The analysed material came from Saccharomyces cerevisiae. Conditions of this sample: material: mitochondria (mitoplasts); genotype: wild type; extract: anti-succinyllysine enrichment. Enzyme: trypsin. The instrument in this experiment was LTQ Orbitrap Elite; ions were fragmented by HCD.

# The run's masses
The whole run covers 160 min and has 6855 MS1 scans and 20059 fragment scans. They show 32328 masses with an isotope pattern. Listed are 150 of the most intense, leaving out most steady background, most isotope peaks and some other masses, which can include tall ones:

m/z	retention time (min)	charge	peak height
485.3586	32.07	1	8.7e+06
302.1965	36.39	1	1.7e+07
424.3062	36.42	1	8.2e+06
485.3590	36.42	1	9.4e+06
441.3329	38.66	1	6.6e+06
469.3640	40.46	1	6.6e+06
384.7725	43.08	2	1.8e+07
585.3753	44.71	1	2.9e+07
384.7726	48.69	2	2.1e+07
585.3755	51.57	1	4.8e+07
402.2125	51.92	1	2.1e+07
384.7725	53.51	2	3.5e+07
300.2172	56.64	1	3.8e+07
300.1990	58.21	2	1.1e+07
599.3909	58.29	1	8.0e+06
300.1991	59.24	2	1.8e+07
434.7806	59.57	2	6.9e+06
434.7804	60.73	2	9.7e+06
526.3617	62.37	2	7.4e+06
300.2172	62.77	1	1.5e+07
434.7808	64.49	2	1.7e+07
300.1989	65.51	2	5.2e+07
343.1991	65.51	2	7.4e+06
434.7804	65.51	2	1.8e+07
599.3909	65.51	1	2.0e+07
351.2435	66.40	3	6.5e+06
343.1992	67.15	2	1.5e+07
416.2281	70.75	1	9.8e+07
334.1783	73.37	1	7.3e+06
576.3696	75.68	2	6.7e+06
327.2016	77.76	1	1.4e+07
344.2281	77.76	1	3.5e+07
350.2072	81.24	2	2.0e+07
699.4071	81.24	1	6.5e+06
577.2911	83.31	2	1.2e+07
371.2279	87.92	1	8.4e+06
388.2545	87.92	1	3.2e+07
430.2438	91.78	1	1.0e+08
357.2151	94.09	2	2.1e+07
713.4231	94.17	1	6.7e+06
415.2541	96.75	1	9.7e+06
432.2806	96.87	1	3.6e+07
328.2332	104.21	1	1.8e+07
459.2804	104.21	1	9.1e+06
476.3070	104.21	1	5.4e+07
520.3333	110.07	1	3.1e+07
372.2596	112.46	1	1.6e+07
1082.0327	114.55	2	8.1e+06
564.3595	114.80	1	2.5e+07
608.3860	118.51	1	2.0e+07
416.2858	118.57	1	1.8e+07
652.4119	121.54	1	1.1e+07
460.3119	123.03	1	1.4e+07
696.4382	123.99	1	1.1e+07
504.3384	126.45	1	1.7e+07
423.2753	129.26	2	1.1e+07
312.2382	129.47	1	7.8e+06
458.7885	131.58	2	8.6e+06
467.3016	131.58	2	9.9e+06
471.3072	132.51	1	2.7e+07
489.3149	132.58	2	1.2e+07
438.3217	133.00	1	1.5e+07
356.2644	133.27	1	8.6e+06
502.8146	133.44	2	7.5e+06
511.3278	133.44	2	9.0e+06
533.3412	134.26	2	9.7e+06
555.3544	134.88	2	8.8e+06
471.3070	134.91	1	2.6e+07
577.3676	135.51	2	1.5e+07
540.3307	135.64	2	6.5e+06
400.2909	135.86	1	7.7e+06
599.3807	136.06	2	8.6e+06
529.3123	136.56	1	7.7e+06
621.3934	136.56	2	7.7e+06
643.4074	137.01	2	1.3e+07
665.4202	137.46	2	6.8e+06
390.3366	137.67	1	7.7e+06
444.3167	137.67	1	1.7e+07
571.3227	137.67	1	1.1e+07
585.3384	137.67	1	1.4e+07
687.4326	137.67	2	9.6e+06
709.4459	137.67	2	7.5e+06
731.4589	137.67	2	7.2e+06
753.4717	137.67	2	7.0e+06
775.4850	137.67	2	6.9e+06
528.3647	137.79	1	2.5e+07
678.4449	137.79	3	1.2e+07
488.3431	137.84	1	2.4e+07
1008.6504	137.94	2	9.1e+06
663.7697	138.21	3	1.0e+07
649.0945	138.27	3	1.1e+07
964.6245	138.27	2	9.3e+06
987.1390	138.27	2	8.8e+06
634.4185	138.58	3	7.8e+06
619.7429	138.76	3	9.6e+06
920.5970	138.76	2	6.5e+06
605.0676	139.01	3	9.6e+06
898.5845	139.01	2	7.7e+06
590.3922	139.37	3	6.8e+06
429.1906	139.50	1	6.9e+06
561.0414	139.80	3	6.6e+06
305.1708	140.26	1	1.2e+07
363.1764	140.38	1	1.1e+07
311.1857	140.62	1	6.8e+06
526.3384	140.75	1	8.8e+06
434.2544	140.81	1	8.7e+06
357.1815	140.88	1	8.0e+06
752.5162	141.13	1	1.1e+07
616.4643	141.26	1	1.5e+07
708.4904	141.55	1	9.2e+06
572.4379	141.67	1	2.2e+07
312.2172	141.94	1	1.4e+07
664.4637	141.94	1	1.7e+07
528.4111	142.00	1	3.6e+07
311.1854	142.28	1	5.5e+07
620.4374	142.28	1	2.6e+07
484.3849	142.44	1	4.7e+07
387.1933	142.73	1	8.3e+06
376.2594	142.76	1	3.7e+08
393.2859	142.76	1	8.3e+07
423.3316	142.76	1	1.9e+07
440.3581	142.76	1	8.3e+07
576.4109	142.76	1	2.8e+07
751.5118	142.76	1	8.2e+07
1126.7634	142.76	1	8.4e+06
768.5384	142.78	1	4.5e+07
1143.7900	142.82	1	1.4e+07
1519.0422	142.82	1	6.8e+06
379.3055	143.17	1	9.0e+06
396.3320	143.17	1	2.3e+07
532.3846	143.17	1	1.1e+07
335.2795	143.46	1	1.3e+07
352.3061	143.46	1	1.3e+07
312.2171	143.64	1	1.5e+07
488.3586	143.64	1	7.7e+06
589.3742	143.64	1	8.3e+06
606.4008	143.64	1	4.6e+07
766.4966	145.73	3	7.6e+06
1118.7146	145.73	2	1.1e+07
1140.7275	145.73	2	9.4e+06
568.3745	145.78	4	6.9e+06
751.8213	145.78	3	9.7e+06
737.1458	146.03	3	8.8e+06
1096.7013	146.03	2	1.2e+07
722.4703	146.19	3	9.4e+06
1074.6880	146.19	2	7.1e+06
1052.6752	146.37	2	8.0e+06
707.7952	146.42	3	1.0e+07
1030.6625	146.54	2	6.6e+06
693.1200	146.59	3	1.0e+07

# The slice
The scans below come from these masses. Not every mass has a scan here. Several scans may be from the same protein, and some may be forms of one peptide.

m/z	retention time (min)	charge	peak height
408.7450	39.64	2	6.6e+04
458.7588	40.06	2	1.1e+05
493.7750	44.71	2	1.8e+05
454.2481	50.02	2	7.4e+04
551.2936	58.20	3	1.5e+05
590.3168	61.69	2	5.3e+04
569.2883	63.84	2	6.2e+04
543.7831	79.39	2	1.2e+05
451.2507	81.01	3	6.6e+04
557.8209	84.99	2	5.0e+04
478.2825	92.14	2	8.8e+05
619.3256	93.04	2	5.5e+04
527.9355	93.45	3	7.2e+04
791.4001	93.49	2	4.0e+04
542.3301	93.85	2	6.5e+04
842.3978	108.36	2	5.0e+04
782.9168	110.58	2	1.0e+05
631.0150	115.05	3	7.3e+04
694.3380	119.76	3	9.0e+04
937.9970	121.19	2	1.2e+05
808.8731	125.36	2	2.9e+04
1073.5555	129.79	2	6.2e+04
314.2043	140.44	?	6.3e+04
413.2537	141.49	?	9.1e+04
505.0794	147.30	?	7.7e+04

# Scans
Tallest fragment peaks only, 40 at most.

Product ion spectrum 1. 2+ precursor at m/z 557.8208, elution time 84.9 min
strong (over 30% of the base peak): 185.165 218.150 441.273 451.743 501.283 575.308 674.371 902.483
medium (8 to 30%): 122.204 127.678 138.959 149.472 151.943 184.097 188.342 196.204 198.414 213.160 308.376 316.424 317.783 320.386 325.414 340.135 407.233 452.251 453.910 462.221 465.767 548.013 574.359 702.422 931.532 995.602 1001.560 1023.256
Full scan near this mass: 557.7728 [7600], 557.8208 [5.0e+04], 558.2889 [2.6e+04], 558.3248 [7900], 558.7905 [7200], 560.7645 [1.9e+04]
Interpretation: LVK[Succinyl]VIEDAK (confidence 99%)
From: Delta-1-pyrroline-5-carboxylate dehydrogenase, mitochondrial (PUT2, P07275)
Explained peaks:
902.483	y7+
674.371	y6+
185.165	a2+
451.743	y7++
501.283	y8++
441.273	b3+
575.308	y5+
218.150	y2+
213.160	b2+
1001.560	y8+
462.221	y4+

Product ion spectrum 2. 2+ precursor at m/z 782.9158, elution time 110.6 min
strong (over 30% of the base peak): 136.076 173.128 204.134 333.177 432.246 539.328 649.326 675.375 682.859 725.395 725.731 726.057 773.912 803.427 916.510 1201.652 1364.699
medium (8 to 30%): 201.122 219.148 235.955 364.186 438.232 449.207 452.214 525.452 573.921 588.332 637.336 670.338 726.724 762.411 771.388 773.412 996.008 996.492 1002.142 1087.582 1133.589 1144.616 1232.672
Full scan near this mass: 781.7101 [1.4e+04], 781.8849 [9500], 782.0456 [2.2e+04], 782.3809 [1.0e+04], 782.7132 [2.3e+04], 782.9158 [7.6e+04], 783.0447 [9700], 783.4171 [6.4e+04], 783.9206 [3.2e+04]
Interpretation: SLYGK[Succinyl]IQSGVVEGK (confidence 99%)
From: Delta-1-pyrroline-5-carboxylate dehydrogenase, mitochondrial (PUT2, P07275)
Explained peaks:
916.510	y9+
1201.652	y11+
803.427	y8+
682.859	y12++
136.076	Imm-Y
204.134	y2+
773.912	prec-H2O++
1364.699	y12+
675.375	y7+
333.177	y3+
432.246	y4+
173.128	a2+
649.326	b5+
201.122	b2+
762.411	b6+
588.332	y6+
1133.589	b10+
1232.672	b11+
364.186	b3+
449.207	int YGK[Succinyl]
1144.616	y10+

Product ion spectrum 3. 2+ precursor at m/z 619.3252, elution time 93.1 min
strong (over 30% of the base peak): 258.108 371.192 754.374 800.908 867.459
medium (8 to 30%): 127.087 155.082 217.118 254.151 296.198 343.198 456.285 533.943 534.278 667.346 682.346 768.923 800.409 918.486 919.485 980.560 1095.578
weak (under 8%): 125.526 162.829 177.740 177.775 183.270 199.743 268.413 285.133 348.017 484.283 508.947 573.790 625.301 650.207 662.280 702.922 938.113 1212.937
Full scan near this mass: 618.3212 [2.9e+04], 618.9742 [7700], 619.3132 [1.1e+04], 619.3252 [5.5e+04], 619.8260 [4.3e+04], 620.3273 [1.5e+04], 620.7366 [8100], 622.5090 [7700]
Interpretation: AADLISTK[Succinyl]YR (confidence 99%)
From: Delta-1-pyrroline-5-carboxylate dehydrogenase, mitochondrial (PUT2, P07275)
Explained peaks:
754.374	y5+
867.459	y6+
258.108	b3+
371.192	b4+
343.198	a4+
1095.578	y8+
667.346	y4+
456.285	a5+
980.560	y7+
484.283	b5+

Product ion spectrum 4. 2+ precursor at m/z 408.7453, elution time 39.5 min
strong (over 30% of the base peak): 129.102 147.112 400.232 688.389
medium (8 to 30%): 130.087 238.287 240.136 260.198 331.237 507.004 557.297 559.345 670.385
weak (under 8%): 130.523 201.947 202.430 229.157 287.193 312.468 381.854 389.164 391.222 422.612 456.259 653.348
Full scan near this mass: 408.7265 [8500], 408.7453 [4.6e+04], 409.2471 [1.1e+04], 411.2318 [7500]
Interpretation: KELDALK (confidence 95%)
From: NADH-cytochrome b5 reductase 2 (MCR1, P36060)
Explained peaks:
400.232	prec-NH3++
688.389	y6+
129.102	y1-H2O+
147.112	y1+
559.345	y5+
670.385	b6+
130.087	y1-NH3+
331.237	y3+
557.297	b5+
260.198	y2+
240.136	b2-H2O+
653.348	b6-NH3+

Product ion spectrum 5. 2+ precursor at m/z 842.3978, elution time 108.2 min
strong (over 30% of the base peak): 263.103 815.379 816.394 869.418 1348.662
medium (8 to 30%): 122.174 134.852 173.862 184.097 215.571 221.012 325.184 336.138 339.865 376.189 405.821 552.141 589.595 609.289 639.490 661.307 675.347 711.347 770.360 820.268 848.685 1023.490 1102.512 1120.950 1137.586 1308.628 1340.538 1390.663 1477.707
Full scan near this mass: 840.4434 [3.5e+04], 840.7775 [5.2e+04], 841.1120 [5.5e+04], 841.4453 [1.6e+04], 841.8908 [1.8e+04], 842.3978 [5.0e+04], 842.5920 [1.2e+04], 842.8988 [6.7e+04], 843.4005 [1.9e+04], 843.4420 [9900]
Interpretation: DFIQEHVPGPK[Succinyl]EST (confidence 90%)
From: NADH-cytochrome b5 reductase 2 (MCR1, P36060)
Explained peaks:
869.418	b7+
815.379	y7+
263.103	b2+
1348.662	b11+
770.360	b6+
609.289	int PGPK[Succinyl]E
661.307	y5+
376.189	b3+
1308.628	y11+
1477.707	b12+
711.347	y12++
336.138	y3+
1023.490	b9+

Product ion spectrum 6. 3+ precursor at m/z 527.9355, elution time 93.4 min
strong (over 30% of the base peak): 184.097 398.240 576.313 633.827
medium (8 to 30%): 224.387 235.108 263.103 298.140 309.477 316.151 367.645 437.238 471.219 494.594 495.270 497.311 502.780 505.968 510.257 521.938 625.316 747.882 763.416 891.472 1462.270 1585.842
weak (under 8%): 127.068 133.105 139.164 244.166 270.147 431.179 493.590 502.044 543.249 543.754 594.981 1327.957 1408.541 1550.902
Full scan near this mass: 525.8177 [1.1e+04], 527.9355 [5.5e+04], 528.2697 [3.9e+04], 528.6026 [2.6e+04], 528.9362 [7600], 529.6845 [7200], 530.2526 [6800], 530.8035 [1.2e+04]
Interpretation: SK[Succinyl]DFIQEHVPGPK (confidence 90%)
From: NADH-cytochrome b5 reductase 2 (MCR1, P36060)
Explained peaks:
633.827	y11++
398.240	y4+
576.313	y10++
316.151	b2+
763.416	y7+
502.780	y9++
891.472	y8+
263.103	int DF
235.108	int DF-CO
521.938	prec-H2O+++
747.882	y12++
298.140	b2-H2O+
437.238	y8-H2O++
625.316	y11-NH3++
497.311	y5+
431.179	b3+
543.754	b8++ 13C
543.249	b8++
244.166	y2+

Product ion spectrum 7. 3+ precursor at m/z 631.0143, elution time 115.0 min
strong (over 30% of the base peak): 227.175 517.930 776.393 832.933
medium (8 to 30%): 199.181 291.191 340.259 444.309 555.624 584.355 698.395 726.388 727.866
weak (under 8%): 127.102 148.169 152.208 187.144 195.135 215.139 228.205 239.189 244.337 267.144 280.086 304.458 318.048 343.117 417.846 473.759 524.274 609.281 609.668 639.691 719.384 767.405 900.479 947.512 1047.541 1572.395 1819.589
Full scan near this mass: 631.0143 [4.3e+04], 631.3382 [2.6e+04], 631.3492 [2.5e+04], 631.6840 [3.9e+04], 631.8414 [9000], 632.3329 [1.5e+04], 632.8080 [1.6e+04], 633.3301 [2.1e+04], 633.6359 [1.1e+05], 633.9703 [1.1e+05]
Interpretation: LILPGELAK[Succinyl]HAVSEGTR (confidence 60%) or other (confidence 40%)
From: Histone H2B.2 (HTB2, P02294) (or a close relative), if the peptide is right
Explained peaks:
776.393	y14++
227.175	b2+
832.933	y15++
517.930	y14+++
199.181	a2+
555.624	y15+++
340.259	b3+
727.866	y13++

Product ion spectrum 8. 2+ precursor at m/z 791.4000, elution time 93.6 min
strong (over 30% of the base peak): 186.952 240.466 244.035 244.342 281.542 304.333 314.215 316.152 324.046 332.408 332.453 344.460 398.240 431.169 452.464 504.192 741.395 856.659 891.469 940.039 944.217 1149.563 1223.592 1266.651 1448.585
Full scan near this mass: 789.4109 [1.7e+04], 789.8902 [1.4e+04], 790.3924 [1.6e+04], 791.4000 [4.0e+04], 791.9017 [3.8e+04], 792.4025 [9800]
Interpretation: SK[Succinyl]DFIQEHVPGPK (confidence 40%) or other (confidence 60%)
From: NADH-cytochrome b5 reductase 2 (MCR1, P36060), if the peptide is right
Explained peaks:
398.240	y4+
891.469	y8+
1266.651	y11+
316.152	b2+

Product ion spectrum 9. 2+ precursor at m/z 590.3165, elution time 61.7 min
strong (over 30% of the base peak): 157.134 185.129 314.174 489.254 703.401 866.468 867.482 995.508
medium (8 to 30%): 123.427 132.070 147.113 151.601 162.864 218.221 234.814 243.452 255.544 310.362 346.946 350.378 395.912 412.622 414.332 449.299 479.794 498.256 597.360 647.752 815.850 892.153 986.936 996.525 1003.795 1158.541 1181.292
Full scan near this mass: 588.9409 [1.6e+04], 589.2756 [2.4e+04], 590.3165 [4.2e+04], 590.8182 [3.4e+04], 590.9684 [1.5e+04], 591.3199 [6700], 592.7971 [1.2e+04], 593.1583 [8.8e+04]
Interpretation: AIEYADEKLK (confidence 65%) or other (confidence 35%)
From: Delta-1-pyrroline-5-carboxylate dehydrogenase, mitochondrial (PUT2, P07275), if the peptide is right
Explained peaks:
995.508	y8+
157.134	a2+
866.468	y7+
703.401	y6+
489.254	y8-H2O++
185.129	b2+
314.174	b3+
498.256	y8++
147.113	y1+

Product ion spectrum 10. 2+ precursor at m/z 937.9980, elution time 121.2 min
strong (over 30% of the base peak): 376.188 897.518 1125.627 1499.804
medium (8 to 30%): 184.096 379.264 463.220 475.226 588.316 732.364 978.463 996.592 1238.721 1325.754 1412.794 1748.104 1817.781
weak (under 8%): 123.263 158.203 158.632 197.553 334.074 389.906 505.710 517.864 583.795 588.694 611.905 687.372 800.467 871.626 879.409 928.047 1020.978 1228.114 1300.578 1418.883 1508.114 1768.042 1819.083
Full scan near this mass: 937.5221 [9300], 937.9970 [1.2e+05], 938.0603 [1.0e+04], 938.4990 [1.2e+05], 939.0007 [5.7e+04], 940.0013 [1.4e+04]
Interpretation: FK[Succinyl]SSSLEVPLVINGER (confidence 99%)
From: Delta-1-pyrroline-5-carboxylate dehydrogenase, mitochondrial (PUT2, P07275)
Explained peaks:
897.518	y8+
1499.804	y14+
376.188	b2+
1125.627	y10+
978.463	b8+
1412.794	y13+
1325.754	y12+
1238.721	y11+
996.592	y9+
588.316	y5+
463.220	b3+
732.364	b6-H2O+
475.226	y4+
687.372	y6+
879.409	b7+
800.467	y7+

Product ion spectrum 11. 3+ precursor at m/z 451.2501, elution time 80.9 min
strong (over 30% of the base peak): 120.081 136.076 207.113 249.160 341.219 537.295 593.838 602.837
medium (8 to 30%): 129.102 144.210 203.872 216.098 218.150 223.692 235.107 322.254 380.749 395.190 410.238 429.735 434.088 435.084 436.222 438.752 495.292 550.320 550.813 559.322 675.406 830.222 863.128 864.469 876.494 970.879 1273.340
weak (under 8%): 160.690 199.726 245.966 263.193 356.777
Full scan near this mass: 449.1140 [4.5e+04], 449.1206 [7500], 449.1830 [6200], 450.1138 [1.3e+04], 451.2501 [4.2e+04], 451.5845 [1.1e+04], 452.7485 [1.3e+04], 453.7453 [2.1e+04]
Interpretation: FSQLGHIK[Succinyl]PPK (confidence 80%) or FSQLGHIKPPK[Succinyl] (confidence 10%)
The doubt is over which residue is modified.
From: Delta-1-pyrroline-5-carboxylate dehydrogenase, mitochondrial (PUT2, P07275)
Explained peaks, taking the likeliest candidate:
120.081	Imm-F
602.837	y10++
341.219	y3+
593.838	y10-H2O++
207.113	a2+
559.322	y9++
550.813	y9-NH3++
495.292	y8++
438.752	y7++
876.494	y7+
216.098	int SQ
235.107	b2+
410.238	y6++
129.102	y1-H2O+

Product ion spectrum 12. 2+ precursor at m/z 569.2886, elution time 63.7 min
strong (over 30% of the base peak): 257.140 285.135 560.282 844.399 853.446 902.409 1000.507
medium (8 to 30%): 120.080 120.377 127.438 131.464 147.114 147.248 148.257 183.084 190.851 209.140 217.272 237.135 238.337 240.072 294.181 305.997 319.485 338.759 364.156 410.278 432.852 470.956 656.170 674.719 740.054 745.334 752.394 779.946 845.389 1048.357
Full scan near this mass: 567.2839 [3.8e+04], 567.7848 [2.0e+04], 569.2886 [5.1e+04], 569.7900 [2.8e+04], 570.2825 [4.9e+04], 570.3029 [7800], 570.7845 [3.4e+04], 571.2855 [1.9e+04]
Interpretation: HFTGSTNVFK (confidence 99%)
From: Delta-1-pyrroline-5-carboxylate dehydrogenase, mitochondrial (PUT2, P07275)
Explained peaks:
853.446	y8+
285.135	b2+
1000.507	y9+
257.140	a2+
560.282	prec-H2O++
844.399	b8+
294.181	y2+
745.334	b7+
120.080	Imm-F
752.394	y7+
147.114	y1+
364.156	b7-H2O++

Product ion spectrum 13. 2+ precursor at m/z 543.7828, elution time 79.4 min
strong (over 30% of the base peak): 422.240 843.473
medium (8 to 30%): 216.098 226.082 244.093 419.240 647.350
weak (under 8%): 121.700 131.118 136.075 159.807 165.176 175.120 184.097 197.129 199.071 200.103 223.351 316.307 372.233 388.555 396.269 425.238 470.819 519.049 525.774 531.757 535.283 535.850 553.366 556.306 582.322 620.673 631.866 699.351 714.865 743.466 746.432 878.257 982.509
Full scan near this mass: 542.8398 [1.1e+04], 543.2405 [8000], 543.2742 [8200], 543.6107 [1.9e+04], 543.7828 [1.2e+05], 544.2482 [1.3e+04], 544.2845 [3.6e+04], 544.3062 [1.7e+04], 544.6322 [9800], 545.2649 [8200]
Interpretation: NEPVK[Succinyl]PFR (confidence 99%)
From: Delta-1-pyrroline-5-carboxylate dehydrogenase, mitochondrial (PUT2, P07275)
Explained peaks:
422.240	y6++
843.473	y6+
216.098	a2+
244.093	b2+
419.240	y3+
226.082	b2-H2O+
647.350	y4+
175.120	y1+
197.129	int PV
425.238	int PVK[Succinyl]

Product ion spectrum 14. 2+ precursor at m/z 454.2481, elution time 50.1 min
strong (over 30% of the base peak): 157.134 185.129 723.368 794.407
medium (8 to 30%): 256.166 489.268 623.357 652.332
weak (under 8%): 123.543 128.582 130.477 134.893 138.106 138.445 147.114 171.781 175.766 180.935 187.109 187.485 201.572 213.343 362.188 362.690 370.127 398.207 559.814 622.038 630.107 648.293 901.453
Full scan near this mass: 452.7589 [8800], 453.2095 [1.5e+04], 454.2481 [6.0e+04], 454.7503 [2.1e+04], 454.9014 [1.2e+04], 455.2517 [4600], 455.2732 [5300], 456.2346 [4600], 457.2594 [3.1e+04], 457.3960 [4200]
Interpretation: LAAYNK[Succinyl]K (confidence 95%)
From: Histone H2B.2 (HTB2, P02294) (or a close relative)
Explained peaks:
723.368	y5+
794.407	y6+
185.129	b2+
157.134	a2+
652.332	y4+
489.268	y3+
256.166	b3+
362.188	y5++
147.114	y1+

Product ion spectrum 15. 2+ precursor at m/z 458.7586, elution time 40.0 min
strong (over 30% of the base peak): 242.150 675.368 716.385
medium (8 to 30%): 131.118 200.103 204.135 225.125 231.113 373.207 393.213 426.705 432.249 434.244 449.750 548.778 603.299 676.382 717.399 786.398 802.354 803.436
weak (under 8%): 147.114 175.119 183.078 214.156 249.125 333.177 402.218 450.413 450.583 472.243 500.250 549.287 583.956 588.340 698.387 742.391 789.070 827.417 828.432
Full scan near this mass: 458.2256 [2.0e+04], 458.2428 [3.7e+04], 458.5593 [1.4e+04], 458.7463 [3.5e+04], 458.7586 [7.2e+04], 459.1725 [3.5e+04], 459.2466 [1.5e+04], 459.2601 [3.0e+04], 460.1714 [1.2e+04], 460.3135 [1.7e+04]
Relative to scan 2, the neutral mass is about 648.31 Da lighter. Shared peaks include that scan's y2+, y3+, y4+, y6+, y7+ and y8+.
Interpretation: IQSGVVEGK (confidence 99%)
From: Delta-1-pyrroline-5-carboxylate dehydrogenase, mitochondrial (PUT2, P07275)
Explained peaks:
675.368	y7+
242.150	b2+
786.398	y8-NH3+
803.436	y8+
393.213	y8-H2O++
204.135	y2+
449.750	prec-H2O++
225.125	b2-NH3+
432.249	y4+
588.340	y6+
333.177	y3+
402.218	y8++
214.156	a2+
147.114	y1+

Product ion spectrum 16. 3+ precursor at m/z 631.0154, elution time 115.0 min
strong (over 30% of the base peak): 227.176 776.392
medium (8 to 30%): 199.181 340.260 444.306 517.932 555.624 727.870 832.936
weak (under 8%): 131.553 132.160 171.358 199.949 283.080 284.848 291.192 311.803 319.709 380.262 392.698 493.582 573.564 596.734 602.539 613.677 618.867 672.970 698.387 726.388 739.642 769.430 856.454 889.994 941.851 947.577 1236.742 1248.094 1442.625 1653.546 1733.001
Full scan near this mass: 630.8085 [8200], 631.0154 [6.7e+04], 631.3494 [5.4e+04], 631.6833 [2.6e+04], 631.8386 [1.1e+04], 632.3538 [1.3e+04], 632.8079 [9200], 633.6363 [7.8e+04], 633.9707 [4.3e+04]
Interpretation: LILPGELAK[Succinyl]HAVSEGTR (confidence 60%) or other (confidence 40%)
From: Histone H2B.2 (HTB2, P02294) (or a close relative), if the peptide is right
Explained peaks:
776.392	y14++
227.176	b2+
832.936	y15++
517.932	y14+++
555.624	y15+++
199.181	a2+
340.260	b3+
727.870	y13++

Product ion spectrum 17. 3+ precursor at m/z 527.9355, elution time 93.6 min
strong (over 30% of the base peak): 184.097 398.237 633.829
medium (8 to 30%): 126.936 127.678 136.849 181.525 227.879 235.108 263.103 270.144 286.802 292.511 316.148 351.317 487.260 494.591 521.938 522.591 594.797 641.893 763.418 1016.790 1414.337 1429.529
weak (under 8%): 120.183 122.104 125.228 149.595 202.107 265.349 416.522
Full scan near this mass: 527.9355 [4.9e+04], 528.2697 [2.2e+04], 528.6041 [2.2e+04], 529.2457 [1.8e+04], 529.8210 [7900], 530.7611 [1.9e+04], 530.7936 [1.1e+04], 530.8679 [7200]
Interpretation: SK[Succinyl]DFIQEHVPGPK (confidence 40%) or other (confidence 60%)
From: NADH-cytochrome b5 reductase 2 (MCR1, P36060), if the peptide is right
Explained peaks:
633.829	y11++
398.237	y4+
316.148	b2+
521.938	prec-H2O+++
763.418	y7+

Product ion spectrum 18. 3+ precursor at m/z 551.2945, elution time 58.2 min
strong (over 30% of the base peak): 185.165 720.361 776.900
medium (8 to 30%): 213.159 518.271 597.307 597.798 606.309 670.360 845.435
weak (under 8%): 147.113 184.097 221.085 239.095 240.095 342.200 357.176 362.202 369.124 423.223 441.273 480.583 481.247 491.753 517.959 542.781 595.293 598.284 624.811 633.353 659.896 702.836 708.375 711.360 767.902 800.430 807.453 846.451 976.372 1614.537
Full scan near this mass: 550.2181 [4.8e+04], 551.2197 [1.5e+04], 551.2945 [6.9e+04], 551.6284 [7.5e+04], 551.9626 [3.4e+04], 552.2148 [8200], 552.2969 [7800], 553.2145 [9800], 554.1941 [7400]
Interpretation: VLK[Succinyl]QTHPDTGISQK (confidence 99%)
From: Histone H2B.2 (HTB2, P02294) (or a close relative)
Explained peaks:
720.361	y12++
185.165	a2+
776.900	y13++
213.159	b2+
845.435	y8+
518.271	y13+++
597.307	y11-H2O++
606.309	y11++
597.798	y11-NH3++
423.223	y8++
441.273	b3+
362.202	y3+
711.360	y12-H2O++
633.353	y6+
147.113	y1+
357.176	int K[Succinyl]Q
491.753	y9++
767.902	y13-H2O++

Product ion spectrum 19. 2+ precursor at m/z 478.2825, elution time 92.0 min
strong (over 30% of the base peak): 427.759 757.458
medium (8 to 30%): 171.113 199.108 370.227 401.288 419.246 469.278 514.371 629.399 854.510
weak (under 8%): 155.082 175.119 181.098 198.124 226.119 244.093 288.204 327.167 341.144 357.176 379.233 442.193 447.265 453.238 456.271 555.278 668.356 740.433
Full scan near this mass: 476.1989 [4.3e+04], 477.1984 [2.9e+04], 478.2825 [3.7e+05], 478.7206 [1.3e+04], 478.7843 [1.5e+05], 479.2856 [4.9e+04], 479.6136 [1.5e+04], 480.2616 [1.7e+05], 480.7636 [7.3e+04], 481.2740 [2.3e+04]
Interpretation: TPQDILLR (confidence 99%)
From: NADH-cytochrome b5 reductase 2 (MCR1, P36060)
Explained peaks:
427.759	y7++
757.458	y6+
629.399	y5+
171.113	a2+
199.108	b2+
401.288	y3+
854.510	y7+
514.371	y4+
370.227	y6-H2O++
419.246	y7-NH3++
469.278	prec-H2O++
740.433	y6-NH3+
288.204	y2+
175.119	y1+
226.119	int PQ
442.193	b4+
379.233	y6++
341.144	int PQD
327.167	b3+
555.278	b5+
198.124	int PQ-CO
244.093	int QD
668.356	b6+
181.098	b2-H2O+
357.176	int QDI

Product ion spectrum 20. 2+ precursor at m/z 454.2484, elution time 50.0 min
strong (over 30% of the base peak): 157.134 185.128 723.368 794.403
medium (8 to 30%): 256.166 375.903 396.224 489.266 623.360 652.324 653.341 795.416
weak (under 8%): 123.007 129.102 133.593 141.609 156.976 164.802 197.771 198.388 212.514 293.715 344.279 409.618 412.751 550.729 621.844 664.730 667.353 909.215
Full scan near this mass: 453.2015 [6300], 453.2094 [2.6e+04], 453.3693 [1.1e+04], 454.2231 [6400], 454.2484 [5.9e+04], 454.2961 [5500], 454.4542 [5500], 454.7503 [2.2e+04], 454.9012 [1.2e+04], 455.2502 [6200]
The same precursor as scan 14 and at about the same time. Shared peaks include that scan's b2+, b3+, y3+, y4+, y5+ and y6+.
Interpretation: LAAYNK[Succinyl]K (confidence 95%)
From: Histone H2B.2 (HTB2, P02294) (or a close relative)
Explained peaks:
723.368	y5+
794.403	y6+
185.128	b2+
157.134	a2+
489.266	y3+
652.324	y4+
256.166	b3+
129.102	y1-H2O+

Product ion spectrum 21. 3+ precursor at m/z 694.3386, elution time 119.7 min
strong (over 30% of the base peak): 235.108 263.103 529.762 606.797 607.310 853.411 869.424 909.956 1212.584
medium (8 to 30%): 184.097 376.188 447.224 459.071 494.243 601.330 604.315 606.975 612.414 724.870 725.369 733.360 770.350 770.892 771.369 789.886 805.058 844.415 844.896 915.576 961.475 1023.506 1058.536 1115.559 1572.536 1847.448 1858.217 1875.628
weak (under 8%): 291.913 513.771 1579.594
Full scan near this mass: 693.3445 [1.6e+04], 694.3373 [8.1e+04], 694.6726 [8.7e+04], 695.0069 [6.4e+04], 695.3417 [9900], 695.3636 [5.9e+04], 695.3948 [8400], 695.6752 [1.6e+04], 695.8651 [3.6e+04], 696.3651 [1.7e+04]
Against scan 5, the neutral mass is about 397.21 Da heavier. The peaks in common include scan 5's b2+, b3+, b6+, b7+ and b9+. Moved by the same mass, divided by the ion's charge: scan 5's y3+ to 733.360 (y6+ here), y5+ to 1058.536 (y8+ here), y7+ to 1212.584 (y10+ here), y12++ to 909.956 (y15++ here).
Interpretation: DFIQEHVPGPK[Succinyl]ESTHLF (confidence 90%)
From: NADH-cytochrome b5 reductase 2 (MCR1, P36060)
Explained peaks:
235.108	a2+
909.956	y15++
263.103	b2+
853.411	y14++
1212.584	y10+
606.797	y10++
529.762	y8++
869.424	b7+
607.310	y15+++ 13C
844.896	y14-NH3++
844.415	y14-H2O++
733.360	y6+
1023.506	b9+
961.475	y7+
606.975	y15+++
604.315	y5+
1058.536	y8+
725.369	y12++ 13C
770.350	b6+
376.188	b3+
724.870	y12++

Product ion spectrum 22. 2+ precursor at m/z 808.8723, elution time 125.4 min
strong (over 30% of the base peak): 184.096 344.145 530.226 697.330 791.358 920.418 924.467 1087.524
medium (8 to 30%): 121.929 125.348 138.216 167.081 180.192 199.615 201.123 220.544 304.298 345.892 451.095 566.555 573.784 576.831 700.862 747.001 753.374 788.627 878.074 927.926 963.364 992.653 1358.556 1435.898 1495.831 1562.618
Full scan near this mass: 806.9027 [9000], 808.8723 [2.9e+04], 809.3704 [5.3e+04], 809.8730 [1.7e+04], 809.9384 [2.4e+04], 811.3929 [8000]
Interpretation: K[Succinyl]DWYNLPFYDR (confidence 90%)
From: Delta-1-pyrroline-5-carboxylate dehydrogenase, mitochondrial (PUT2, P07275)
Explained peaks:
697.330	y5+
924.467	y7+
344.145	b2+
1087.524	y8+
530.226	b3+
920.418	b6+
201.123	a1+

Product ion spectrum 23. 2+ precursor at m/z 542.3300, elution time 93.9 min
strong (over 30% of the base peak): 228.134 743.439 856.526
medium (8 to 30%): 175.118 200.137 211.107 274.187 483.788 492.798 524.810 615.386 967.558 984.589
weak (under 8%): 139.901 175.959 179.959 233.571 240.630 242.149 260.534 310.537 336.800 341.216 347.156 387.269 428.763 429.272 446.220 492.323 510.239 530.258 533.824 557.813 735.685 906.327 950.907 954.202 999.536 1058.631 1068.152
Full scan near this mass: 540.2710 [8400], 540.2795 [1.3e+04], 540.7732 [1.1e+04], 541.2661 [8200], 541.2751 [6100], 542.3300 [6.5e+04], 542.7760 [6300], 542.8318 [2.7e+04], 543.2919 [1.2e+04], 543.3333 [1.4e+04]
Interpretation: VQIQK[Succinyl]LVR (confidence 99%)
From: Glucokinase-1 (GLK1, P17709)
Explained peaks:
856.526	y6+
228.134	b2+
743.439	y5+
615.386	y4+
492.798	y7++
211.107	b2-NH3+
984.589	y7+
274.187	y2+
175.118	y1+
200.137	a2+
967.558	y7-NH3+
387.269	y3+
428.763	y6++
533.824	prec-NH3++
242.149	int QI
341.216	b3+

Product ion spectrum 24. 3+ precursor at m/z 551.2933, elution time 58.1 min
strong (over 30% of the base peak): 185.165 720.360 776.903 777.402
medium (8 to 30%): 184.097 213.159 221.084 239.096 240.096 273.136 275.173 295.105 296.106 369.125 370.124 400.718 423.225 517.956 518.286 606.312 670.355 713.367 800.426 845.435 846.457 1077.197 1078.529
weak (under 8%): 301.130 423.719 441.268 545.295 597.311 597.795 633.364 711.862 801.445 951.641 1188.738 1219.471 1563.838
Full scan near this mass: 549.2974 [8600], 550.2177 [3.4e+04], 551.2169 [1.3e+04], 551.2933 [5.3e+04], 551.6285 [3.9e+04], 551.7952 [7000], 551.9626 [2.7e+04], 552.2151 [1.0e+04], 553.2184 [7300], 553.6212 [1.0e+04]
Same precursor as scan 18 and at about the same time. Recurring here: scan 18's b2+, b3+, y6+, y8+, y8++, y11++, y12++ and y13++.
Interpretation: VLK[Succinyl]QTHPDTGISQK (confidence 90%)
From: Histone H2B.2 (HTB2, P02294) (or a close relative)
Explained peaks:
720.360	y12++
777.402	y13++ 13C
185.165	a2+
776.903	y13++
845.435	y8+
213.159	b2+
606.312	y11++
423.225	y8++
275.173	y2+
545.295	prec-H2O+++
633.364	y6+
441.268	b3+
597.795	y11-NH3++

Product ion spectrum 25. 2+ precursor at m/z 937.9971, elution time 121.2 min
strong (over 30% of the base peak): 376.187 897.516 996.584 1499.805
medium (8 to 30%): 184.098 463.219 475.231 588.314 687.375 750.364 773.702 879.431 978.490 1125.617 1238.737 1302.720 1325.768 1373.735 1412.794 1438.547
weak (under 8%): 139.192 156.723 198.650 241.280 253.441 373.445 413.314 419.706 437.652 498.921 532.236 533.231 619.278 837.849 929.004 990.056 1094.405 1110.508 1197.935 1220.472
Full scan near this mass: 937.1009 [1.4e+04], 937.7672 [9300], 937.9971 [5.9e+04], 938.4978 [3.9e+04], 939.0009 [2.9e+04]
Same precursor as scan 10 and at about the same time. Shared peaks include scan 10's y5+, y6+, y8+, y9+, y10+, y12+, y13+ and y14+.
Interpretation: FK[Succinyl]SSSLEVPLVINGER (confidence 99%)
From: Delta-1-pyrroline-5-carboxylate dehydrogenase, mitochondrial (PUT2, P07275)
Explained peaks:
897.516	y8+
1499.805	y14+
376.187	b2+
996.584	y9+
1125.617	y10+
1412.794	y13+
463.219	b3+
588.314	y5+
978.490	b8+
687.375	y6+
1325.768	y12+
475.231	y4+
750.364	b6+
619.278	b5-H2O+
929.004	prec-H2O++
532.236	b4-H2O+
533.231	b4-NH3+

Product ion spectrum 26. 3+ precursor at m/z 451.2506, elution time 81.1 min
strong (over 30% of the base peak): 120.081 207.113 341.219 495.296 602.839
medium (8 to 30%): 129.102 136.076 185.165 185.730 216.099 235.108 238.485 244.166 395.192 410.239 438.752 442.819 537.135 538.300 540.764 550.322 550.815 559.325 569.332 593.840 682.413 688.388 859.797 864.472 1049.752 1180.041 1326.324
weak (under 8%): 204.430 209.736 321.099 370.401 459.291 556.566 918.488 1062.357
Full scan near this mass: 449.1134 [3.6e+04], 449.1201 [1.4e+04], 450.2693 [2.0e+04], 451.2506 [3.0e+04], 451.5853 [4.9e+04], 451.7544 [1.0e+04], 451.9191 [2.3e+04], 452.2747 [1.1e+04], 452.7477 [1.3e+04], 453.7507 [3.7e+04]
Interpretation: FSQLGHIK[Succinyl]PPK (confidence 90%)
From: Delta-1-pyrroline-5-carboxylate dehydrogenase, mitochondrial (PUT2, P07275)
Explained peaks:
602.839	y10++
120.081	Imm-F
341.219	y3+
207.113	a2+
495.296	y8++
550.815	y9-NH3++
559.325	y9++
569.332	y4+
235.108	b2+
216.099	int SQ
438.752	y7++
593.840	y10-H2O++
129.102	y1-H2O+
682.413	y5+
244.166	y2+
410.239	y6++

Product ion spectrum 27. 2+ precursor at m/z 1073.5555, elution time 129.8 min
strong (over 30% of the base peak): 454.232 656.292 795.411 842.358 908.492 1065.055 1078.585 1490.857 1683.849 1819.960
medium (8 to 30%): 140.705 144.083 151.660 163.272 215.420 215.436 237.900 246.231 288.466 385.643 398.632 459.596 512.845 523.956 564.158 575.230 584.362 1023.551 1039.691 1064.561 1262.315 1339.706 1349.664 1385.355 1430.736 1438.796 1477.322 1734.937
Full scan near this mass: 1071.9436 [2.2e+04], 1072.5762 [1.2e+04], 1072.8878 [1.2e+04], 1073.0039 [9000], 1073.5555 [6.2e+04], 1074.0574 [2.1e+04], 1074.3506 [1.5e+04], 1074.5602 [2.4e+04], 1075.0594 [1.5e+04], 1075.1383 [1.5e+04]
Interpretation: SPK[Succinyl]DQGELIGILNNLGYSK (confidence 90%)
From: NADH-cytochrome b5 reductase 2 (MCR1, P36060)
Explained peaks:
1078.585	y10+
908.492	y8+
454.232	y4+
795.411	y7+
1065.055	prec-NH3++
656.292	b5+
842.358	b7+
1064.561	prec-H2O++

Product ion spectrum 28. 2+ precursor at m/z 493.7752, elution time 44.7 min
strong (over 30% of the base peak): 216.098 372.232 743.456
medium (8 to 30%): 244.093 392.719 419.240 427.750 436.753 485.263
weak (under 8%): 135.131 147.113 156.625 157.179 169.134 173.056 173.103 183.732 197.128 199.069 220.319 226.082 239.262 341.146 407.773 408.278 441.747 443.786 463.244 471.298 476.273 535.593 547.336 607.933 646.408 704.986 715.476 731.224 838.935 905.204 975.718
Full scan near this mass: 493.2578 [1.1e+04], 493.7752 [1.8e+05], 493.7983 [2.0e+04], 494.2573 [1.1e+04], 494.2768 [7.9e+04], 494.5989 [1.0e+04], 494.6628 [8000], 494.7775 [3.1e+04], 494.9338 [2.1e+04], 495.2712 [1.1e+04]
Against scan 13, this peptide measures about 100.02 Da lighter. The peaks in common include that scan's b2+ and y3+. Shifted by that mass, divided by the ion's charge: that scan's y4+ to 547.336, y6+ to 743.456, y6++ to 372.232.
Interpretation: NEPVKPFR (confidence 99%)
From: Delta-1-pyrroline-5-carboxylate dehydrogenase, mitochondrial (PUT2, P07275)
Explained peaks:
372.232	y6++
743.456	y6+
216.098	a2+
244.093	b2+
485.263	prec-NH3++
419.240	y3+
427.750	y7-H2O++
436.753	y7++
226.082	b2-H2O+
547.336	y4+
646.408	y5+
341.146	b3+
169.134	int PV-CO
197.128	int PV

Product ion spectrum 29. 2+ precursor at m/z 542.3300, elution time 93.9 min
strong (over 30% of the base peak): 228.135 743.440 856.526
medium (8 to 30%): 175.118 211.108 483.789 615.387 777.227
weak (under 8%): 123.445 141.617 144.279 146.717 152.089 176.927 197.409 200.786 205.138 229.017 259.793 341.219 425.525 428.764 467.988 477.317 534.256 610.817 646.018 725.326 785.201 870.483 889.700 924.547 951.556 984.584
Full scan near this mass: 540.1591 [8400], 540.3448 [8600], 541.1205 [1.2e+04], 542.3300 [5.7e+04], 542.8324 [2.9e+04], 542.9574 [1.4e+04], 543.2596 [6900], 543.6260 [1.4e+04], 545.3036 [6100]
The same precursor as scan 23 and at about the same time. The peaks in common include that scan's b2+, b3+, y1+, y4+, y5+, y6+, y6++ and y7+.
Interpretation: VQIQK[Succinyl]LVR (confidence 99%)
From: Glucokinase-1 (GLK1, P17709)
Explained peaks:
856.526	y6+
228.135	b2+
743.440	y5+
615.387	y4+
211.108	b2-NH3+
175.118	y1+
428.764	y6++
341.219	b3+
984.584	y7+

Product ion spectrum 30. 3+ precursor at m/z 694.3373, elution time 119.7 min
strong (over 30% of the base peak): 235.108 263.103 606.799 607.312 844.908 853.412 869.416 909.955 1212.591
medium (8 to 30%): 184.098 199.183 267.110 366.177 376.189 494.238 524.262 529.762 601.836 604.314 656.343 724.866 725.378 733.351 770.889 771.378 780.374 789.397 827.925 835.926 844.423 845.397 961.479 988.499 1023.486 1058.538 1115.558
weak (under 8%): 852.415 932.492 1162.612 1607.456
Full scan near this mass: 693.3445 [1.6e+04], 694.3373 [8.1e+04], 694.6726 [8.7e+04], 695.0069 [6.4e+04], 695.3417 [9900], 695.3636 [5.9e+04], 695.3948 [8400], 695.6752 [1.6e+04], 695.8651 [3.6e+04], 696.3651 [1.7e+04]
Same precursor as scan 21 and at about the same time. Shared peaks include that scan's y6+, y7+, y8++, y10+, y10++, y12++, y14++ and y15++.
Interpretation: DFIQEHVPGPK[Succinyl]ESTHLF (confidence 90%)
From: NADH-cytochrome b5 reductase 2 (MCR1, P36060)
Explained peaks:
235.108	a2+
1212.591	y10+
909.955	y15++
263.103	b2+
606.799	y10++
853.412	y14++
869.416	b7+
844.908	y14-NH3++
529.762	y8++
1023.486	b9+
733.351	y6+
494.238	int QEHV
1115.558	y9+
844.423	y14-H2O++
961.479	y7+
366.177	int EHV
789.397	y13++
604.314	y5+
267.110	int EH
656.343	y11++
376.189	b3+
724.866	y12++
780.374	y13-H2O++

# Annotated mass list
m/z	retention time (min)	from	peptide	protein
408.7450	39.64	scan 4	KELDALK	MCR1
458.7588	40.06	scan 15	IQSGVVEGK	PUT2
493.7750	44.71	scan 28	NEPVKPFR	PUT2
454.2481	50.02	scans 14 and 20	LAAYNK[Succinyl]K	HTB2 (or a close relative)
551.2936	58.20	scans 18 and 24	VLK[Succinyl]QTHPDTGISQK	HTB2 (or a close relative)
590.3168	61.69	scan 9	AIEYADEKLK (uncertain)	PUT2, if the peptide is right
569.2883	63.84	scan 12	HFTGSTNVFK	PUT2
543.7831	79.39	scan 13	NEPVK[Succinyl]PFR	PUT2
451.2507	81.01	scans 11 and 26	FSQLGHIK[Succinyl]PPK	PUT2
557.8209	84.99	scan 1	LVK[Succinyl]VIEDAK	PUT2
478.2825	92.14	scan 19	TPQDILLR	MCR1
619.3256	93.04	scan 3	AADLISTK[Succinyl]YR	PUT2
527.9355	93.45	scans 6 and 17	SK[Succinyl]DFIQEHVPGPK	MCR1
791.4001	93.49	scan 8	SK[Succinyl]DFIQEHVPGPK (only a guess)	MCR1, if the peptide is right
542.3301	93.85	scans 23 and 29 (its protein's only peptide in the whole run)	VQIQK[Succinyl]LVR	GLK1 (rests on one peptide)
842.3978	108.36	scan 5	DFIQEHVPGPK[Succinyl]EST	MCR1
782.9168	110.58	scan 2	SLYGK[Succinyl]IQSGVVEGK	PUT2
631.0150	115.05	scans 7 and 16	LILPGELAK[Succinyl]HAVSEGTR (uncertain)	HTB2 (or a close relative), if the peptide is right
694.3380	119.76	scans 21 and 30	DFIQEHVPGPK[Succinyl]ESTHLF	MCR1
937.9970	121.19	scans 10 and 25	FK[Succinyl]SSSLEVPLVINGER	PUT2
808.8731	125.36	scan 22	K[Succinyl]DWYNLPFYDR	PUT2
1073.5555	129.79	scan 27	SPK[Succinyl]DQGELIGILNNLGYSK	MCR1
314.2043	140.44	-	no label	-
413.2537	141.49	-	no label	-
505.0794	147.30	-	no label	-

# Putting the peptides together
- Scans 1, 2, 3, 10, 11, 12, 13, 15, 22, 25, 26 and 28: 9 peptides of Delta-1-pyrroline-5-carboxylate dehydrogenase, mitochondrial (PUT2, P07275). These scans cover residues 16-26, 30-37, 54-69, 114-124, 131-140, 284-307 and 411-419 of its 575 residues. Scan 9 may belong here too.
- Scans 4, 5, 6, 19, 21, 27 and 30: 6 peptides of NADH-cytochrome b5 reductase 2 (MCR1, P36060). These scans cover residues 199-213, 243-261 and 278-296 of its 302 residues. Scans 8 and 17 may belong here too.
- Scans 14, 18, 20 and 24: 2 peptides of Histone H2B.2 (HTB2, P02294). These scans cover residues 48-61 and 84-90 of its 131 residues. Each could also come from a close relative. Scans 7 and 16 may belong here too.